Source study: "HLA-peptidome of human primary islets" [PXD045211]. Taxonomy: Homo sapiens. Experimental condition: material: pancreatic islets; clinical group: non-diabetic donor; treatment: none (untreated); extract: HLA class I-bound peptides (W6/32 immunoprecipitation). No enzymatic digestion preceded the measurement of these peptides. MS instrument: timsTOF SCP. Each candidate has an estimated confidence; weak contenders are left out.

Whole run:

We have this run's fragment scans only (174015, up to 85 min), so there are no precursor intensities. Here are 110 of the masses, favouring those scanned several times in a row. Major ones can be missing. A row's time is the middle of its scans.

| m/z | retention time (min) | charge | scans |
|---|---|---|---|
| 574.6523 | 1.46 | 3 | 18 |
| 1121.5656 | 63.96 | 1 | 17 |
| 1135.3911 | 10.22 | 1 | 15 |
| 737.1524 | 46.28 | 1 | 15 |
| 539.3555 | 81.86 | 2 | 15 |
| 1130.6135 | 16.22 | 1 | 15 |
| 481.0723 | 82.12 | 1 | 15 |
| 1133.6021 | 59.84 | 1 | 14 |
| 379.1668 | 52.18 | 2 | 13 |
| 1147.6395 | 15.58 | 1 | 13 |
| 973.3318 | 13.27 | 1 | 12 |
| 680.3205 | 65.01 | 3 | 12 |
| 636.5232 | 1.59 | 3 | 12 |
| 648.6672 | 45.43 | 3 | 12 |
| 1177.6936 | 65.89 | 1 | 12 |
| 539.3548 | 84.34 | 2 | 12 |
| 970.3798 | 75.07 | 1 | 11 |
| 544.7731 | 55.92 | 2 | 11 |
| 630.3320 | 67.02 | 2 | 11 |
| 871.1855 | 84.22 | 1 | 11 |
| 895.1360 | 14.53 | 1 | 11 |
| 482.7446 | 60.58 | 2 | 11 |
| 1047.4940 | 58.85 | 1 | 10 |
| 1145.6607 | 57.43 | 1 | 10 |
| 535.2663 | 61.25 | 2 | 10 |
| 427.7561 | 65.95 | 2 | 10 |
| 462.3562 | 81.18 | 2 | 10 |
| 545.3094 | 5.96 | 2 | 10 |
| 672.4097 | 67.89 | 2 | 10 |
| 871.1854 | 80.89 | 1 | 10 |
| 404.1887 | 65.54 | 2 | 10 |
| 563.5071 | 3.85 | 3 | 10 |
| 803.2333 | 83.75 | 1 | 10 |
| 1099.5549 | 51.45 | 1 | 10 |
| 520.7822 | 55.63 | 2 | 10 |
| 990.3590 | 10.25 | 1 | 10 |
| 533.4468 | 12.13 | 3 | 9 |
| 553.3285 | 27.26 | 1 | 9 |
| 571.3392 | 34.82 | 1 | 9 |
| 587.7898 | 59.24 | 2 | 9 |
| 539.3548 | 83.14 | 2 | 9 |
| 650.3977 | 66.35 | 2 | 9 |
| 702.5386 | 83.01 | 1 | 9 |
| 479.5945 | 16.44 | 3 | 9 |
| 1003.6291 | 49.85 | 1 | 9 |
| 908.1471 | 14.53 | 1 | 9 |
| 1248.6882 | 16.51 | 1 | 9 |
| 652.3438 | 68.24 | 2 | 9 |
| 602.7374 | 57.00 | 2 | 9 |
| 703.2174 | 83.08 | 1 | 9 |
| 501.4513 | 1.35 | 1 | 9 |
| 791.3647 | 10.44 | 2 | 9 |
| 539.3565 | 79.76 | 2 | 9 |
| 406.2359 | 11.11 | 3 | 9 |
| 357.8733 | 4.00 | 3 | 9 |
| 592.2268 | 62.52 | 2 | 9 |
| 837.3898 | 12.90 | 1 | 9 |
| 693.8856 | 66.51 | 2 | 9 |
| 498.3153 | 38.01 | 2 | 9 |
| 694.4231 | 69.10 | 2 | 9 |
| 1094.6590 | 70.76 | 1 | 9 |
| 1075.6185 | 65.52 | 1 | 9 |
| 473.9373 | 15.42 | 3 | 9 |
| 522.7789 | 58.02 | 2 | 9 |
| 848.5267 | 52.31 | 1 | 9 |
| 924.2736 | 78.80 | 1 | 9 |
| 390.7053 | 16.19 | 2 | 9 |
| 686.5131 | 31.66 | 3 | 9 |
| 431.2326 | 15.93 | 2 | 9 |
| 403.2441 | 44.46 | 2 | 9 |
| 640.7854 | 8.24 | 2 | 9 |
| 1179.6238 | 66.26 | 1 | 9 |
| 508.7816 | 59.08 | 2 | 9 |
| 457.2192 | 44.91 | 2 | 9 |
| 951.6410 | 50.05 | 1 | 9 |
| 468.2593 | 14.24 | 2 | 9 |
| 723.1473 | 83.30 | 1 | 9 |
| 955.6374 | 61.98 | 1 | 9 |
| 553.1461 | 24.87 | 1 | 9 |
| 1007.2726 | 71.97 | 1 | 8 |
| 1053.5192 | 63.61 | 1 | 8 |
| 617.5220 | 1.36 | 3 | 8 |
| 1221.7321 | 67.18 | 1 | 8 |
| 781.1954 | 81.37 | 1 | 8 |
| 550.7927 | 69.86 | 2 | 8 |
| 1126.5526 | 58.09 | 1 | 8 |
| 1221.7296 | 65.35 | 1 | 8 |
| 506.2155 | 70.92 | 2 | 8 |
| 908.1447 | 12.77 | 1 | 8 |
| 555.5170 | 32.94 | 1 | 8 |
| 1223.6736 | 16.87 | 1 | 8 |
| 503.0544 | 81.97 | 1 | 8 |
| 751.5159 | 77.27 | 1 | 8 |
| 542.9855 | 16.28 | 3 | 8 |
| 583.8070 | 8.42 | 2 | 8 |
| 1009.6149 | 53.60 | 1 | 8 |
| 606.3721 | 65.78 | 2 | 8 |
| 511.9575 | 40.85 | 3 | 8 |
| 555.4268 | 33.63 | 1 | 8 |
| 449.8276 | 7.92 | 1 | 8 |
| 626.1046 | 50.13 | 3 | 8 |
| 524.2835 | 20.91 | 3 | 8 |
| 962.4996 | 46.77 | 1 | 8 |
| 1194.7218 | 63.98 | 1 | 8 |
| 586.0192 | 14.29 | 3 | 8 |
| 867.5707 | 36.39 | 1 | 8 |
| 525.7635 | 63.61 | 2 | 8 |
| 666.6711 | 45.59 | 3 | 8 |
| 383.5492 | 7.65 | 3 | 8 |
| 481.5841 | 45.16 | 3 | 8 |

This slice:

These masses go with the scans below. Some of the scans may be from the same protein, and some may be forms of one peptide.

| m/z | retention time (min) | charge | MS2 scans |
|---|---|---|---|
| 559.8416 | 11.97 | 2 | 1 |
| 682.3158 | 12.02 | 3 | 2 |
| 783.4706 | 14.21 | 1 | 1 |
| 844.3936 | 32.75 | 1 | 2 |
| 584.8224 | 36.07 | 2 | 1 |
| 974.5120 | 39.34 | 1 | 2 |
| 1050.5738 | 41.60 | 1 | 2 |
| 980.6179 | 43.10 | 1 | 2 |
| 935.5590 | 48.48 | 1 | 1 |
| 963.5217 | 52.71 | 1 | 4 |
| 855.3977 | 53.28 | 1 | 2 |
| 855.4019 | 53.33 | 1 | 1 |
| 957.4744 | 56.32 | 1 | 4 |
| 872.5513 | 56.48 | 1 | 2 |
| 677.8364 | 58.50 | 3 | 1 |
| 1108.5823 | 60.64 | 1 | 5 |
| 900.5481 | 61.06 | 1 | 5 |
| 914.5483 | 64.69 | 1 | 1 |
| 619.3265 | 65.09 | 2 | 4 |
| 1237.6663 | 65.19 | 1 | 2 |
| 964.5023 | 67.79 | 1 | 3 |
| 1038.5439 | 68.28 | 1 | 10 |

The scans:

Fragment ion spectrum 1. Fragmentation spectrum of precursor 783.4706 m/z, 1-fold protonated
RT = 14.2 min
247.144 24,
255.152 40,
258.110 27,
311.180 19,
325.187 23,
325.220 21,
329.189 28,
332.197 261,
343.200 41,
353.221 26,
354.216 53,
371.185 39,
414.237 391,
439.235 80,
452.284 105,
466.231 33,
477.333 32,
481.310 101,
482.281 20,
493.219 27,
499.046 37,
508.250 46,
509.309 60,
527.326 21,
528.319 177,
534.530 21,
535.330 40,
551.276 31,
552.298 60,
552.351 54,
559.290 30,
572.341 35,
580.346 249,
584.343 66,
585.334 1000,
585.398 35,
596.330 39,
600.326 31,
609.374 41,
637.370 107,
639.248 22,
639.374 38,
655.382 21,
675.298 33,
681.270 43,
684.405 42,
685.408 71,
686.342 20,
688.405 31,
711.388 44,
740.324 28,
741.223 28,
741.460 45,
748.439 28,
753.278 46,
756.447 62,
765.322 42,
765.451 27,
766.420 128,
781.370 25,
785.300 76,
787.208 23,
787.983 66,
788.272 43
Matches:
1. VVGPVGAGK (0.99)
Source protein: ATP-binding cassette sub-family C member 4 (ABCC4, O15439) (or a close relative)
Interpreted peaks: 325.19 [internal PVGA] | 325.22 [a4] | 332.20 [y4] | 353.22 [b4] | 414.24 [y5-NH3] | 452.28 [b5] | 481.31 [a6] | 509.31 [b6] | 528.32 [y6] | 552.35 [a7] | 580.35 [b7] | 585.33 [y7] | 609.37 [a8] | 637.37 [b8] | 684.41 [y8] | 765.45 [prec-H2O]

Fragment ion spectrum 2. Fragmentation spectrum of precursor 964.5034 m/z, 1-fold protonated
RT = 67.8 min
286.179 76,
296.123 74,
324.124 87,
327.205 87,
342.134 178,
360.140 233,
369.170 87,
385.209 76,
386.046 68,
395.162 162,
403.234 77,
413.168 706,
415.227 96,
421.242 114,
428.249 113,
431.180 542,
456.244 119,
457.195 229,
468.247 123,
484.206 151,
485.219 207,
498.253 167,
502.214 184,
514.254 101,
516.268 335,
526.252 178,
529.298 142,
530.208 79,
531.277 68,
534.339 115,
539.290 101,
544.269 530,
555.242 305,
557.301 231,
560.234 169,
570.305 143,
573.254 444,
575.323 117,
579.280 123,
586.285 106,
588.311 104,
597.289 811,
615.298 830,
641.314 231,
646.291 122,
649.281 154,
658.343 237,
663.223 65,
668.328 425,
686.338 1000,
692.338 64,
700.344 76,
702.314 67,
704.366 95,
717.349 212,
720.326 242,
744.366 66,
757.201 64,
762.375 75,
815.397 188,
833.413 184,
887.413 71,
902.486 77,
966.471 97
Matches:
1. EETALAAFL (0.99)
Source protein: Sodium/potassium-transporting ATPase subunit alpha-1 (ATP1A1, P05023) (or a close relative)
Interpreted peaks: 286.18 [internal TAL] | 327.21 [internal ALAA] | 360.14 [b3] | 403.23 [y4-H2O] | 413.17 [b4-H2O] | 415.23 [internal ETAL] | 421.24 [y4] | 431.18 [b4] | 516.27 [a5] | 526.25 [b5-H2O] | 534.34 [y5] | 544.27 [b5] | 597.29 [b6-H2O] | 615.30 [b6] | 658.34 [a7] | 668.33 [b7-H2O] | 686.34 [b7] | 815.40 [b8-H2O] | 833.41 [b8]

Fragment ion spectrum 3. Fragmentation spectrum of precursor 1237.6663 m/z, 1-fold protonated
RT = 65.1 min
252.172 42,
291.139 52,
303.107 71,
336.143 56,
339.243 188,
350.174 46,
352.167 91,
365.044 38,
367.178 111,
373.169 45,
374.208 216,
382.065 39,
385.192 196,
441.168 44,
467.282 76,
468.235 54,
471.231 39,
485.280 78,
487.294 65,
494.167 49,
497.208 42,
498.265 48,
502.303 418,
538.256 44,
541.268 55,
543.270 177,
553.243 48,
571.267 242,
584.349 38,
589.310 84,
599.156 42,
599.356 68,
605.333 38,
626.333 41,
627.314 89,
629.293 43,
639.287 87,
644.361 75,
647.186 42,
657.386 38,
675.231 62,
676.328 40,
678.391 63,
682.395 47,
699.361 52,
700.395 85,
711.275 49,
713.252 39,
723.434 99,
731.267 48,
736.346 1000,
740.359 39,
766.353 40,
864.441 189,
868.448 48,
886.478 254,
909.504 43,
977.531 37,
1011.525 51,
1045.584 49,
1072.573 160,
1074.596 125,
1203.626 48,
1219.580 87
Matches:
1. YPLKPTWWF (0.99)
Source protein: Sodium/potassium-transporting ATPase subunit alpha-1 (ATP1A1, P05023)
Interpreted peaks: 339.24 [internal PLK] | 352.17 [y2] | 367.18 [internal PTW-H2O] | 373.17 [internal WW] | 374.21 [b3] | 385.19 [internal PTW] | 485.28 [b4-NH3] | 502.30 [b4] | 538.26 [y3] | 571.27 [internal PTWW] | 599.36 [b5] | 639.29 [y4] | 682.40 [b6-H2O] | 700.40 [b6] | 736.35 [y5] | 864.44 [y6] | 868.45 [b7-H2O] | 886.48 [b7] | 977.53 [y7] | 1072.57 [b8] | 1074.60 [y8]

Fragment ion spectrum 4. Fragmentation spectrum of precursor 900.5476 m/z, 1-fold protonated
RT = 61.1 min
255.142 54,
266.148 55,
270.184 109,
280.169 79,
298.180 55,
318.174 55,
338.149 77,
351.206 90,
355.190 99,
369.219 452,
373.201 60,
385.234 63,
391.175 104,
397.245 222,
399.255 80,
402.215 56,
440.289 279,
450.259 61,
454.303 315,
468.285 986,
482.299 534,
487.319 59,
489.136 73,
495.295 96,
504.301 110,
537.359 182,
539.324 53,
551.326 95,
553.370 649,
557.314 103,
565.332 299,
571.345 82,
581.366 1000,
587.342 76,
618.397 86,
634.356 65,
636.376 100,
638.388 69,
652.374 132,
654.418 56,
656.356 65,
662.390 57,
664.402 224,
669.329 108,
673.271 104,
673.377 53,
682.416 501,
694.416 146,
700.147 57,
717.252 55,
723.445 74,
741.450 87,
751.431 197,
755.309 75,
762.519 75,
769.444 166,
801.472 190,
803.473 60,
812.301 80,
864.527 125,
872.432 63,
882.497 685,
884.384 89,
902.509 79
Matches:
1. VPSLALTSL (0.95)
Source protein: Equilibrative nucleobase transporter 1 (SLC43A3, Q8NBI5)
Interpreted peaks: 280.17 [internal PSL-H2O] | 298.18 [internal PSL] | 369.22 [internal PSLA] | 397.25 [b4] | 399.26 [internal LALT] | 440.29 [a5] | 468.29 [b5] | 482.30 [internal PSLAL] | 504.30 [y5] | 553.37 [a6] | 581.37 [b6] | 654.42 [a7] | 664.40 [b7-H2O] | 682.42 [b7] | 741.45 [a8] | 751.43 [b8-H2O] | 769.44 [b8] | 801.47 [y8]

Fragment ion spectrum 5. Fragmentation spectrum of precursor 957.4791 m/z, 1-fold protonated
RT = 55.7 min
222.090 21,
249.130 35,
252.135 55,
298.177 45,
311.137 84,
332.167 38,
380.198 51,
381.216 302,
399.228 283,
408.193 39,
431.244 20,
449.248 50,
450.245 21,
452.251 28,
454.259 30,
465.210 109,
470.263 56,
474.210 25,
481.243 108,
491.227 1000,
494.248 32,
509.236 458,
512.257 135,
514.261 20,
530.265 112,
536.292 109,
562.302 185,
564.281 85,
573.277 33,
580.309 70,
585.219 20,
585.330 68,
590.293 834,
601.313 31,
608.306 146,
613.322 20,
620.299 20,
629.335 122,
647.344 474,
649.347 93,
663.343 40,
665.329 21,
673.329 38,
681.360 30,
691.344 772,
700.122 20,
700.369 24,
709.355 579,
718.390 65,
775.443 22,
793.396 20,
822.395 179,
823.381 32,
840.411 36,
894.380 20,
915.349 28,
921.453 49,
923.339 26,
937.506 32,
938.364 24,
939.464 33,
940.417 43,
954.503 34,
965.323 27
Matches:
1. (pyro)-QQAPTVTMV (0.99)
Source protein: Forkhead box protein K1 (FOXK1, P85037)
Interpreted peaks: 249.13 [y2] | 298.18 [internal PTV] | 311.14 [b3] | 332.17 [y3-H2O] | 380.20 [a4] | 399.23 [internal PTVT] | 408.19 [b4] | 431.24 [y4-H2O] | 449.25 [y4] | 450.25 [y4 isotope] | 481.24 [a5] | 491.23 [b5-H2O] | 509.24 [b5] | 530.27 [internal PTVTM] | 580.31 [a6] | 590.29 [b6-H2O] | 608.31 [b6] | 629.34 [y6-H2O] | 647.34 [y6] | 681.36 [a7] | 691.34 [b7-H2O] | 700.37 [y7-H2O] | 709.36 [b7] | 718.39 [y7] | 822.40 [b8-H2O] | 823.38 [b8-NH3] | 840.41 [b8] | 939.46 [prec-H2O]

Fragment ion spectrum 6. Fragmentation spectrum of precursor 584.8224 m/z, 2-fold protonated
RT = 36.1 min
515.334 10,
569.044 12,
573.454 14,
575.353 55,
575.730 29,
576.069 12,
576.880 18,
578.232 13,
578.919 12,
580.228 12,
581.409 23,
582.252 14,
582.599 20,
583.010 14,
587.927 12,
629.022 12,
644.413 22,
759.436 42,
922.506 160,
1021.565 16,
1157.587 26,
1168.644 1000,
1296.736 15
Matches:
1. FVYDEVRKL (0.95)
Source protein: Sodium/potassium-transporting ATPase subunit alpha-1 (ATP1A1, P05023)
Interpreted peaks: 644.41 [y5] | 759.44 [y6] | 922.51 [y7] | 1021.57 [y8] | 1168.64 [prec]

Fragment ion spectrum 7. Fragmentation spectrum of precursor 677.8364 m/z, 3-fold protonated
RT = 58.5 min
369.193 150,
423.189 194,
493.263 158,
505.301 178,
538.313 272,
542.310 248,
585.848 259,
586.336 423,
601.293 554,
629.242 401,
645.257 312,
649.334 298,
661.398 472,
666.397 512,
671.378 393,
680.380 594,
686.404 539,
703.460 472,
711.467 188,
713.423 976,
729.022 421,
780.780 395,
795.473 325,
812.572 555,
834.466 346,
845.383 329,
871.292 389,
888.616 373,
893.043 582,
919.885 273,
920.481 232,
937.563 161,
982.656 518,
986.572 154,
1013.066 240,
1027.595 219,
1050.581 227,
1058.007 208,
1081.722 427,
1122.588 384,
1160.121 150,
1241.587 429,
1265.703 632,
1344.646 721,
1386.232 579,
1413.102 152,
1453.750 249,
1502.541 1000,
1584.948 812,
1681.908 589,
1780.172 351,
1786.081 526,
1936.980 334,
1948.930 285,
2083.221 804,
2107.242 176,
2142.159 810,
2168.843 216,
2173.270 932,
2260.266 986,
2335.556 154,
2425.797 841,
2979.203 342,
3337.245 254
Matches: no confident match

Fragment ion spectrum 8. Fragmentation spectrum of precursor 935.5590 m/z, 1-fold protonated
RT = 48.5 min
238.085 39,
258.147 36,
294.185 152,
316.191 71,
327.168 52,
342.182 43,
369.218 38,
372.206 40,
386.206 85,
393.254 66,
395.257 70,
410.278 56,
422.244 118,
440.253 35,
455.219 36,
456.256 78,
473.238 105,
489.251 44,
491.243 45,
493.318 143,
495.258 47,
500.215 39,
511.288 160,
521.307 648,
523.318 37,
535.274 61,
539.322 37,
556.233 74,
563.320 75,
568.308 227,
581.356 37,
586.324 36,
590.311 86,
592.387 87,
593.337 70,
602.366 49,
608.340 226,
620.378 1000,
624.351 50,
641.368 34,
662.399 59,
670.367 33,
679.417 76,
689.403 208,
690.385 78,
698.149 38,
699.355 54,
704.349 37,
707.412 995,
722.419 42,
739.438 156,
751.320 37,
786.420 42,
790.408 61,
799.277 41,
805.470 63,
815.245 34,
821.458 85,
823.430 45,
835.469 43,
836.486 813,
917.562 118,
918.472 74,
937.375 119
Matches:
1. VPPVQVSPL (0.99)
Source protein: ATP synthase F(0) complex subunit e, mitochondrial (ATP5ME, P56385)
Interpreted peaks: 294.19 [b3] | 316.19 [y3] | 393.25 [b4] | 422.24 [internal PPVQ] | 493.32 [a5] | 511.29 [internal PVQVS] | 521.31 [b5] | 592.39 [a6] | 602.37 [b6-H2O] | 608.34 [internal PPVQVS] | 620.38 [b6] | 624.35 [y6-H2O] | 679.42 [a7] | 689.40 [b7-H2O] | 690.39 [b7-NH3] | 707.41 [b7] | 722.42 [y7-NH3] | 739.44 [y7] | 836.49 [y8] | 917.56 [prec-H2O]

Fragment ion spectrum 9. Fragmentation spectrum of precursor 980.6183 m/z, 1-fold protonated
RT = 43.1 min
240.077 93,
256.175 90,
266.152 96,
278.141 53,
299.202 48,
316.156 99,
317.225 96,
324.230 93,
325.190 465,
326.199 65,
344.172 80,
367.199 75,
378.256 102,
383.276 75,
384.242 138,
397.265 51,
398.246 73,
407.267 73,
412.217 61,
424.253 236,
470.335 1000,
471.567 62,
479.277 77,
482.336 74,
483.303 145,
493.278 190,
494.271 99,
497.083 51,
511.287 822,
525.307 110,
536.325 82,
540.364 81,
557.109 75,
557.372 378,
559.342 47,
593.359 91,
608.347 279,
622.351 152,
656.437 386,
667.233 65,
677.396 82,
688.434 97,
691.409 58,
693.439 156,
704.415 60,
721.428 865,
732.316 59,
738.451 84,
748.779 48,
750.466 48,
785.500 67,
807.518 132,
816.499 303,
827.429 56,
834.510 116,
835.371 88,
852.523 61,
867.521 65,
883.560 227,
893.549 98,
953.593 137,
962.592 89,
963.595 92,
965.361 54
Matches:
1. PVQVSPLIK (0.99)
Source protein: ATP synthase F(0) complex subunit e, mitochondrial (ATP5ME, P56385)
Interpreted peaks: 324.23 [internal PLI] | 325.19 [b3] | 326.20 [b3 isotope] | 412.22 [internal QVSP] | 424.25 [b4] | 470.34 [y4] | 493.28 [b5-H2O] | 494.27 [b5-NH3] | 511.29 [b5] | 557.37 [y5] | 608.35 [b6] | 656.44 [y6] | 693.44 [a7] | 704.42 [b7-NH3] | 721.43 [b7] | 816.50 [b8-H2O] | 834.51 [b8] | 883.56 [y8] | 962.59 [prec-H2O] | 963.60 [prec-NH3]

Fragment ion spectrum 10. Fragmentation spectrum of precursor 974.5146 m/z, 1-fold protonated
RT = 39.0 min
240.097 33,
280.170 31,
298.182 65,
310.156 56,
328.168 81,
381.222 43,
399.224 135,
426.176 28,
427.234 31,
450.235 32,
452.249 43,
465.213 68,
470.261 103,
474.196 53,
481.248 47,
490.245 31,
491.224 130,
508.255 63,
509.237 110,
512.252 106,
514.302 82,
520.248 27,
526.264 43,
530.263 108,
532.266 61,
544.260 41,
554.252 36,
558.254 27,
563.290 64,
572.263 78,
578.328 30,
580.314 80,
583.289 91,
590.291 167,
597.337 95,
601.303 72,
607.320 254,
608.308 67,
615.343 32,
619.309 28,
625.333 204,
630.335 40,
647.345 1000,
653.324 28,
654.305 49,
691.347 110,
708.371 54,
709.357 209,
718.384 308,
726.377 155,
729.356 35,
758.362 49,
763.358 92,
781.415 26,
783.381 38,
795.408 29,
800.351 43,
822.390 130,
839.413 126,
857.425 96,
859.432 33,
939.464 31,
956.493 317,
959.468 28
Against scan 5, the neutral mass is about 17.04 Da heavier. Recurring here: scan 5's y6 and y7. Moved by the same mass: that scan's b5 to 526.26, b6 to 625.33, b7 to 726.38.
Matches:
1. QQAPTVTMV (0.99)
Source protein: Forkhead box protein K1 (FOXK1, P85037)
Interpreted peaks: 280.17 [internal PTV-H2O] | 298.18 [internal PTV] | 399.22 [internal PTVT] | 508.26 [b5-H2O] | 509.24 [b5-NH3] | 526.26 [b5] | 530.26 [internal PTVTM] | 597.34 [a6] | 607.32 [b6-H2O] | 608.31 [b6-NH3] | 625.33 [b6] | 647.35 [y6] | 708.37 [b7-H2O] | 709.36 [b7-NH3] | 718.38 [y7] | 726.38 [b7] | 839.41 [b8-H2O] | 857.43 [b8] | 956.49 [prec-H2O]

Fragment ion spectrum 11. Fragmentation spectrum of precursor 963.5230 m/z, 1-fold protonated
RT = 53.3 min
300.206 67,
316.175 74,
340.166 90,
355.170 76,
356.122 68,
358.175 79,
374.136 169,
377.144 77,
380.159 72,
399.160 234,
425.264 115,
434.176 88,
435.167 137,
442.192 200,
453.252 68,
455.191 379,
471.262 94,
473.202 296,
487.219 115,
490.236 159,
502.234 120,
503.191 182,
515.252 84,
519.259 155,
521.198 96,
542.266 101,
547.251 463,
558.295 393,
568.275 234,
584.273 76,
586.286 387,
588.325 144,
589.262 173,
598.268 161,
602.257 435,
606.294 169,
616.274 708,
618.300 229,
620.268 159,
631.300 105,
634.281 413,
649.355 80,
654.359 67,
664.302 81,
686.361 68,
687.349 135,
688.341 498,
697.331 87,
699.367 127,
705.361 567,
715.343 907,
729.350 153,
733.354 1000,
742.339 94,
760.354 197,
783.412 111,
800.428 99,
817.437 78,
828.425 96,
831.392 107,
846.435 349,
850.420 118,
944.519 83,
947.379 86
Matches:
1. FIDGGGSVLV (0.99)
Source protein: Dolichyl-diphosphooligosaccharide--protein glycosyltransferase 48 kDa subunit (DDOST, P39656)
Interpreted peaks: 490.24 [b5] | 519.26 [a6] | 547.25 [b6] | 588.33 [y7] | 606.29 [a7] | 616.27 [b7-H2O] | 634.28 [b7] | 705.36 [a8] | 715.34 [b8-H2O] | 733.35 [b8] | 828.43 [b9-H2O] | 846.44 [b9]

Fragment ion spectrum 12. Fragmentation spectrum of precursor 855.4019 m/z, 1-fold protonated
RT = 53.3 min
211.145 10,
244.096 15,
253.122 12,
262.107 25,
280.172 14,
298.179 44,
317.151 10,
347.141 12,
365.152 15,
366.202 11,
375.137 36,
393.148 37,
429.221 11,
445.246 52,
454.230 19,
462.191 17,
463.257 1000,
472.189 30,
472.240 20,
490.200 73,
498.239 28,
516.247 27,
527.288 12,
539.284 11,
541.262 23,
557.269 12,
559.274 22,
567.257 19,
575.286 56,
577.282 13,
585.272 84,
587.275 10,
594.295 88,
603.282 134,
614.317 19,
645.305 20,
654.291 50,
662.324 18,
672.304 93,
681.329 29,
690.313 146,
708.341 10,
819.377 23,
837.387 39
Matches:
1. SSSMPLSF (0.99)
Source protein: Uncharacterized protein C14orf119 (C14orf119, Q9NWQ9)
Interpreted peaks: 211.15 [internal PL] | 253.12 [y2] | 262.11 [b3] | 298.18 [internal PLS] | 365.15 [a4] | 366.20 [y3] | 375.14 [b4-H2O] | 393.15 [b4] | 429.22 [internal SMPL] | 445.25 [y4-H2O] | 463.26 [y4] | 472.19 [b5-H2O] | 490.20 [b5] | 575.29 [a6] | 585.27 [b6-H2O] | 594.30 [y5] | 603.28 [b6] | 662.32 [a7] | 672.30 [b7-H2O] | 681.33 [y6] | 690.31 [b7] | 837.39 [prec-H2O]

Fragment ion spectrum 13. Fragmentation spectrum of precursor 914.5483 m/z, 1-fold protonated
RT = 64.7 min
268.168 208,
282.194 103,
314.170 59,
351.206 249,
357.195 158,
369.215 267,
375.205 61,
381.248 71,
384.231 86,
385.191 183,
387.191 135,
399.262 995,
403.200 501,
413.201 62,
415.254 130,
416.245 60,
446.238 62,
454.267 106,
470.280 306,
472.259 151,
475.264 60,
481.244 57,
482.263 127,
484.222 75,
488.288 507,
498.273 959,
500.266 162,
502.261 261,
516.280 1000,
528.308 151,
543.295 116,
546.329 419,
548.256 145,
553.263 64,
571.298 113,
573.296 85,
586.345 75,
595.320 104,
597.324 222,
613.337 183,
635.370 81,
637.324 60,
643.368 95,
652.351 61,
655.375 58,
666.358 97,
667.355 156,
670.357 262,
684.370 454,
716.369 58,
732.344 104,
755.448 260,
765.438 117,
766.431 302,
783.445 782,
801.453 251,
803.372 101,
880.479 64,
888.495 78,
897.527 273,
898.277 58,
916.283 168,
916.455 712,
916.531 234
Matches:
1. LPASFPAVL (0.99)
Source protein: Bcl-2-modifying factor (BMF, Q96LC9)
Interpreted peaks: 268.17 [internal PAV] | 351.21 [b4-H2O] | 369.22 [b4] | 381.25 [y4-H2O] | 399.26 [y4] | 403.20 [internal PASF] | 488.29 [a5] | 498.27 [b5-H2O] | 516.28 [b5] | 546.33 [y5] | 571.30 [internal PASFPA] | 595.32 [b6-H2O] | 613.34 [b6] | 666.36 [b7-H2O] | 684.37 [b7] | 755.45 [a8] | 765.44 [b8-H2O] | 783.45 [b8] | 801.45 [y8]

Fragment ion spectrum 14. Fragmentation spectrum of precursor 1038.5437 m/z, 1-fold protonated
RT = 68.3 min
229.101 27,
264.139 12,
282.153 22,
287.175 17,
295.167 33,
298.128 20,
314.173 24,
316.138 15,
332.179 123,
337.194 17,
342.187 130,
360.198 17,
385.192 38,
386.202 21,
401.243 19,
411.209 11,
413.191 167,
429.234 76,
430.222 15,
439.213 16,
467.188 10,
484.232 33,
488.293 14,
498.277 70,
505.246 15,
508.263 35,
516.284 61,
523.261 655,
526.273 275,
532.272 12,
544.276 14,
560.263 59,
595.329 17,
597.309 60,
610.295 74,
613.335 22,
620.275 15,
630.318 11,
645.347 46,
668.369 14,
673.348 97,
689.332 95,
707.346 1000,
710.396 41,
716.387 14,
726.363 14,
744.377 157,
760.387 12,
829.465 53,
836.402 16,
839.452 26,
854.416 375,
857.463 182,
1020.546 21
Matches:
1. AIFPSPMLY (0.99)
Source protein: Bifunctional 3'-phosphoadenosine 5'-phosphosulfate synthase 2 (PAPSS2, O95340)
Interpreted peaks: 229.10 [internal PM] | 295.17 [y2] | 298.13 [internal SPM-H2O] | 316.14 [internal SPM] | 342.19 [internal PML] | 413.19 [internal PSPM] | 488.29 [a5] | 498.28 [b5-H2O] | 505.25 [y4-H2O] | 516.28 [b5] | 523.26 [y4] | 526.27 [internal PSPML] | 595.33 [b6-H2O] | 610.30 [y5] | 613.34 [b6] | 689.33 [y6-H2O] | 707.35 [y6] | 716.39 [a7] | 726.36 [b7-H2O] | 744.38 [b7] | 829.47 [a8] | 836.40 [y7-H2O] | 839.45 [b8-H2O] | 854.42 [y7] | 857.46 [b8]

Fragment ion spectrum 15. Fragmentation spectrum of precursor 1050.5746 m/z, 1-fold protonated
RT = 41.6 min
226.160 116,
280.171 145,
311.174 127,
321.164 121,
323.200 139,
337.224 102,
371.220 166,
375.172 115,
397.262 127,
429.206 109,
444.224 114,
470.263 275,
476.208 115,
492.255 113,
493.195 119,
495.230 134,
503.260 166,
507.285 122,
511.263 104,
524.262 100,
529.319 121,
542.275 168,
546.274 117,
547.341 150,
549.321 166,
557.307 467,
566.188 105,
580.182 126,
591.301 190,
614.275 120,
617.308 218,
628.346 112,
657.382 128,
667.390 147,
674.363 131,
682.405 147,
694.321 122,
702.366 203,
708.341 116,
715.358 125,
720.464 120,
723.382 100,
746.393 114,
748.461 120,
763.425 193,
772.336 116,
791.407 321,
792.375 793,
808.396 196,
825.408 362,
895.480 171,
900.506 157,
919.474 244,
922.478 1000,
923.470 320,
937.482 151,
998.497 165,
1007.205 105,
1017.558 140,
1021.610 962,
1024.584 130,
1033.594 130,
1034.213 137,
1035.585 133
Matches:
1. KPPFSYAQL (0.99)
Source protein: Forkhead box protein K1 (FOXK1, P85037)
Interpreted peaks: 226.16 [b2] | 323.20 [b3] | 429.21 [internal PPFS] | 470.26 [b4] | 495.23 [internal PFSY] | 529.32 [a5] | 557.31 [b5] | 694.32 [internal PFSYAQ] | 702.37 [b6-H2O] | 791.41 [b7] | 808.40 [y7-NH3] | 825.41 [y7] | 919.47 [b8] | 922.48 [y8] | 923.47 [y8 isotope]

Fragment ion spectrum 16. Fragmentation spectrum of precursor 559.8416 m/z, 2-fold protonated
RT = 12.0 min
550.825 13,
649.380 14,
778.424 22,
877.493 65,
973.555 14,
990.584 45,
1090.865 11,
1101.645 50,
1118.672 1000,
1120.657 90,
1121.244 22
Matches:
1. KLVEQAFRK (0.90)
Source protein: Forkhead box protein K1 (FOXK1, P85037)
Interpreted peaks: 550.83 [prec-H2O 2+] | 649.38 [y5] | 778.42 [y6] | 877.49 [y7] | 973.56 [y8-NH3] | 990.58 [y8] | 1118.67 [prec]

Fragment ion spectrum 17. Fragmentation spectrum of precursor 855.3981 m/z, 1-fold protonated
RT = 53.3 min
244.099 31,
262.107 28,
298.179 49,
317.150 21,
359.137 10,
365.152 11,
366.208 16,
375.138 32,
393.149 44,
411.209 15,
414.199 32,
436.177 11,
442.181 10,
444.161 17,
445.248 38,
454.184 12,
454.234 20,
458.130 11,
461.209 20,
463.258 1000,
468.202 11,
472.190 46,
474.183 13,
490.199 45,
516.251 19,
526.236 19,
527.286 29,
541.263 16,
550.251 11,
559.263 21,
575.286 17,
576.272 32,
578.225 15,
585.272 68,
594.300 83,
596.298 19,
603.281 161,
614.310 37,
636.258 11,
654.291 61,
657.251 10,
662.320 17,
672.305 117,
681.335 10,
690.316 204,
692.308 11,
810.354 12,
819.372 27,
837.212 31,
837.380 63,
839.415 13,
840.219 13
Same precursor as scan 12 and at about the same time. Recurring here: that scan's b4, b5, b6, b7, y3, y4, y5 and y6.
Matches:
1. SSSMPLSF (0.99)
Source protein: Uncharacterized protein C14orf119 (C14orf119, Q9NWQ9)
Interpreted peaks: 262.11 [b3] | 298.18 [internal PLS] | 365.15 [a4] | 366.21 [y3] | 375.14 [b4-H2O] | 393.15 [b4] | 445.25 [y4-H2O] | 463.26 [y4] | 472.19 [b5-H2O] | 490.20 [b5] | 575.29 [a6] | 585.27 [b6-H2O] | 594.30 [y5] | 603.28 [b6] | 662.32 [a7] | 672.31 [b7-H2O] | 681.34 [y6] | 690.32 [b7] | 837.38 [prec-H2O]

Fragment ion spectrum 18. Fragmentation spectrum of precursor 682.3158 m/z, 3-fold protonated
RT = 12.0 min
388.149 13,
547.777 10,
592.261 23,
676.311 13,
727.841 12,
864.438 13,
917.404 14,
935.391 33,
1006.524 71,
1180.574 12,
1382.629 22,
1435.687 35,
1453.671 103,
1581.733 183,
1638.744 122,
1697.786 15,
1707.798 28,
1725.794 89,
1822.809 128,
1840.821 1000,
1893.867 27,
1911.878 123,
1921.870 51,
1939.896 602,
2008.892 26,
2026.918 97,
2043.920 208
Matches: no reliable match

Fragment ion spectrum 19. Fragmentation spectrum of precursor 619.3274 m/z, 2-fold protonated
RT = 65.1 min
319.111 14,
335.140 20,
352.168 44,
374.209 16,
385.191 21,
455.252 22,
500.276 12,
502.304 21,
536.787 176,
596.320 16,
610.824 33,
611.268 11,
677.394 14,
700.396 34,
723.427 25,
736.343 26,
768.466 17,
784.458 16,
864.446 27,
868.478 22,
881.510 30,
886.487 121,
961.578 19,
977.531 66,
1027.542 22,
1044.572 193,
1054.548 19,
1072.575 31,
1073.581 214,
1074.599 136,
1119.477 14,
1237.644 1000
Same neutral mass as scan 3, at another charge and at about the same time. Recurring here: scan 3's b3, b4, b7, b8, y2, y5, y6 and y7.
Matches:
1. YPLKPTWWF (0.99)
Source protein: Sodium/potassium-transporting ATPase subunit alpha-1 (ATP1A1, P05023)
Interpreted peaks: 352.17 [y2] | 374.21 [b3] | 385.19 [internal PTW] | 502.30 [b4] | 536.79 [b8 2+] | 723.43 [internal PLKPTW] | 736.34 [y5] | 864.45 [y6] | 868.48 [b7-H2O] | 886.49 [b7] | 977.53 [y7] | 1044.57 [a8] | 1054.55 [b8-H2O] | 1072.58 [b8] | 1237.64 [prec]

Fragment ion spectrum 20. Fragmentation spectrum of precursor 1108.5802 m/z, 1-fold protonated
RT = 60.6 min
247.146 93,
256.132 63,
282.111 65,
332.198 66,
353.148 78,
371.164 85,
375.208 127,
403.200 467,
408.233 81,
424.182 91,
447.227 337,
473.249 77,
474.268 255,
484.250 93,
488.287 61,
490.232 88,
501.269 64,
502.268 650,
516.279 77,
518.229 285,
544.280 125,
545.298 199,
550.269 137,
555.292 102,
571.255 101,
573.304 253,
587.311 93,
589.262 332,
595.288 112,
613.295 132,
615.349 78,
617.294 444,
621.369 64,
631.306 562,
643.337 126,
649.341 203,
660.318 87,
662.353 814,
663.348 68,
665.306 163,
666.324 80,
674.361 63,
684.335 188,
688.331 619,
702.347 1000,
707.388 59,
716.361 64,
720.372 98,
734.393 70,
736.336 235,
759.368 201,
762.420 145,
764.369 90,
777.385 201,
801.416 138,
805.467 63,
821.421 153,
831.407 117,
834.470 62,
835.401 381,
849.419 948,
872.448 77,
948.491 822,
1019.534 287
Matches:
1. FLADPSAFVAA (0.99)
Source protein: Putative ribosomal protein uL10-like (RPLP0P6, Q8NHW5) (or a close relative)
Interpreted peaks: 247.15 [internal FV] | 256.13 [internal PSA] | 332.20 [b3] | 371.16 [internal ADPS] | 403.20 [internal PSAF] | 447.23 [b4] | 502.27 [internal PSAFV] | 516.28 [a5] | 544.28 [b5] | 573.30 [internal PSAFVA] | 613.30 [b6-H2O] | 631.31 [b6] | 662.35 [y7] | 663.35 [y7 isotope] | 674.36 [a7] | 684.34 [b7-H2O] | 702.35 [b7] | 759.37 [y8-H2O] | 777.39 [y8] | 821.42 [a8] | 831.41 [b8-H2O] | 849.42 [b8] | 948.49 [b9] | 1019.53 [b10]

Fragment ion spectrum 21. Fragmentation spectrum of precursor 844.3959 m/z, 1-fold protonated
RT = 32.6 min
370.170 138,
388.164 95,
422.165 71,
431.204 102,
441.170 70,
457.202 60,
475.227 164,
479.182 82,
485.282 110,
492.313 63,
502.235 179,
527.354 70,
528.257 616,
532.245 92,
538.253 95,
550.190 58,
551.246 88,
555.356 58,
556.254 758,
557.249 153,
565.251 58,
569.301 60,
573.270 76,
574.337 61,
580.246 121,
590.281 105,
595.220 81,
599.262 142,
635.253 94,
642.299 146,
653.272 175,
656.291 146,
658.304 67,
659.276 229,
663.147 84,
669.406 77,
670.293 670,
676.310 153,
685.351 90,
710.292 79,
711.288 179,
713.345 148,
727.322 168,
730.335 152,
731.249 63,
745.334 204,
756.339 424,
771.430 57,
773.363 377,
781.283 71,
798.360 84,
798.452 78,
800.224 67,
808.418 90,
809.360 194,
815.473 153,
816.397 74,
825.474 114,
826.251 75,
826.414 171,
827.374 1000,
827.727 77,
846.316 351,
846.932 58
Matches:
1. APSGGWNGV (0.99)
Source protein: Myeloid-derived growth factor (MYDGF, Q969H8)
Interpreted peaks: 370.17 [b5] | 388.16 [internal SGGW] | 475.23 [y4] | 528.26 [a6] | 532.25 [y5] | 538.25 [b6-H2O] | 556.25 [b6] | 557.25 [b6 isotope] | 599.26 [internal PSGGWN] | 642.30 [a7] | 653.27 [b7-NH3] | 658.30 [y7-H2O] | 659.28 [y7-NH3] | 670.29 [b7] | 676.31 [y7] | 710.29 [b8-NH3] | 727.32 [b8] | 756.34 [y8-NH3] | 773.36 [y8] | 826.41 [prec-H2O] | 827.37 [prec-NH3]

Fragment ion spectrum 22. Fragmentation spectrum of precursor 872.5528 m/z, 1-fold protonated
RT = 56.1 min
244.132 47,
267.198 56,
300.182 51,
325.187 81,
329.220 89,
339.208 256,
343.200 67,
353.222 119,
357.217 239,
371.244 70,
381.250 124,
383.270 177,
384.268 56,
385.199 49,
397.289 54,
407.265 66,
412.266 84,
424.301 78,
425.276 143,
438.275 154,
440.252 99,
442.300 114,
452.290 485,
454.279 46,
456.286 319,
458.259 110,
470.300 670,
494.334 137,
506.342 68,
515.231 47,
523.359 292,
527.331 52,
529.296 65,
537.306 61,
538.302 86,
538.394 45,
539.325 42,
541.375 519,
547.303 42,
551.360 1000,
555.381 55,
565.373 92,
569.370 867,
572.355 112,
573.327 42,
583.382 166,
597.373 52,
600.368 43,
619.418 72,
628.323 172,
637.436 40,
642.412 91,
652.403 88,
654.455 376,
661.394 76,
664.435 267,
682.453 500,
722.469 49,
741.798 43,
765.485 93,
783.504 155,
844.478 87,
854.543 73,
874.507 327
Matches:
1. VLLGSVITA (0.99)
Source protein: ATP-binding cassette sub-family C member 4 (ABCC4, O15439)
Interpreted peaks: 244.13 [internal GSV] | 357.22 [internal LGSV] | 383.27 [b4] | 384.27 [b4 isotope] | 442.30 [a5] | 452.29 [b5-H2O] | 470.30 [b5] | 529.30 [y6-H2O] | 541.38 [a6] | 551.36 [b6-H2O] | 569.37 [b6] | 654.46 [a7] | 664.44 [b7-H2O] | 682.45 [b7] | 765.49 [b8-H2O] | 783.50 [b8] | 854.54 [prec-H2O]

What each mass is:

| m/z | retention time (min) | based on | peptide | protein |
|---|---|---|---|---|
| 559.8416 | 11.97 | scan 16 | KLVEQAFRK | FOXK1 |
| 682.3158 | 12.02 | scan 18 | not assigned | - |
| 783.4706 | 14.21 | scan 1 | VVGPVGAGK | ABCC4 (or a close relative) |
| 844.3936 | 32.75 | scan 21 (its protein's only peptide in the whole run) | APSGGWNGV | MYDGF (rests on one peptide) |
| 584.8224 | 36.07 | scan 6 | FVYDEVRKL | ATP1A1 |
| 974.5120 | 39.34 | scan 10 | QQAPTVTMV | FOXK1 |
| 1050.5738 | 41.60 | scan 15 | KPPFSYAQL | FOXK1 |
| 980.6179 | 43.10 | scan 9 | PVQVSPLIK | ATP5ME |
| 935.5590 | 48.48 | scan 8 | VPPVQVSPL | ATP5ME |
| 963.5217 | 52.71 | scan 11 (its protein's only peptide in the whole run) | FIDGGGSVLV | DDOST (rests on one peptide) |
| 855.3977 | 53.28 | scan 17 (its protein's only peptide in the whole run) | SSSMPLSF | C14orf119 (rests on one peptide) |
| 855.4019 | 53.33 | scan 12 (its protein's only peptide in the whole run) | SSSMPLSF | C14orf119 (rests on one peptide) |
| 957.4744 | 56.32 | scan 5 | (pyro)-QQAPTVTMV | FOXK1 |
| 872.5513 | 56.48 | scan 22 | VLLGSVITA | ABCC4 |
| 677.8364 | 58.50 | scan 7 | not assigned | - |
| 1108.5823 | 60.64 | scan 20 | FLADPSAFVAA | RPLP0P6 (or a close relative) |
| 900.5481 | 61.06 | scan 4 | VPSLALTSL | SLC43A3 |
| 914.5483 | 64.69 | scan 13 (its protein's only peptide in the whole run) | LPASFPAVL | BMF (rests on one peptide) |
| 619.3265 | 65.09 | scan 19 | YPLKPTWWF | ATP1A1 |
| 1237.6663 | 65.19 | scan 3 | YPLKPTWWF | ATP1A1 |
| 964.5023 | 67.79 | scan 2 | EETALAAFL | ATP1A1 (or a close relative) |
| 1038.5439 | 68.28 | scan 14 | AIFPSPMLY | PAPSS2 |

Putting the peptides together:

- Scans 1 and 22: 2 peptides of ATP-binding cassette sub-family C member 4 (ABCC4, O15439). These scans cover residues 340-348 and 443-451 of its 1325 residues. 1 of the peptides could also come from a close relative.
- Scans 2, 3, 6 and 19: 3 peptides of Sodium/potassium-transporting ATPase subunit alpha-1 (ATP1A1, P05023). These scans cover residues 960-968, 981-989 and 999-1007 of its 1023 residues. 1 of the peptides could also come from a close relative.
- Scans 5, 10, 15 and 16: 3 peptides of Forkhead box protein K1 (FOXK1, P85037). These scans cover residues 305-313, 388-396 and 517-525 of its 733 residues.
- Scans 8 and 9: 2 peptides of ATP synthase F(0) complex subunit e, mitochondrial (ATP5ME, P56385). These scans cover residues 2-12 of its 69 residues.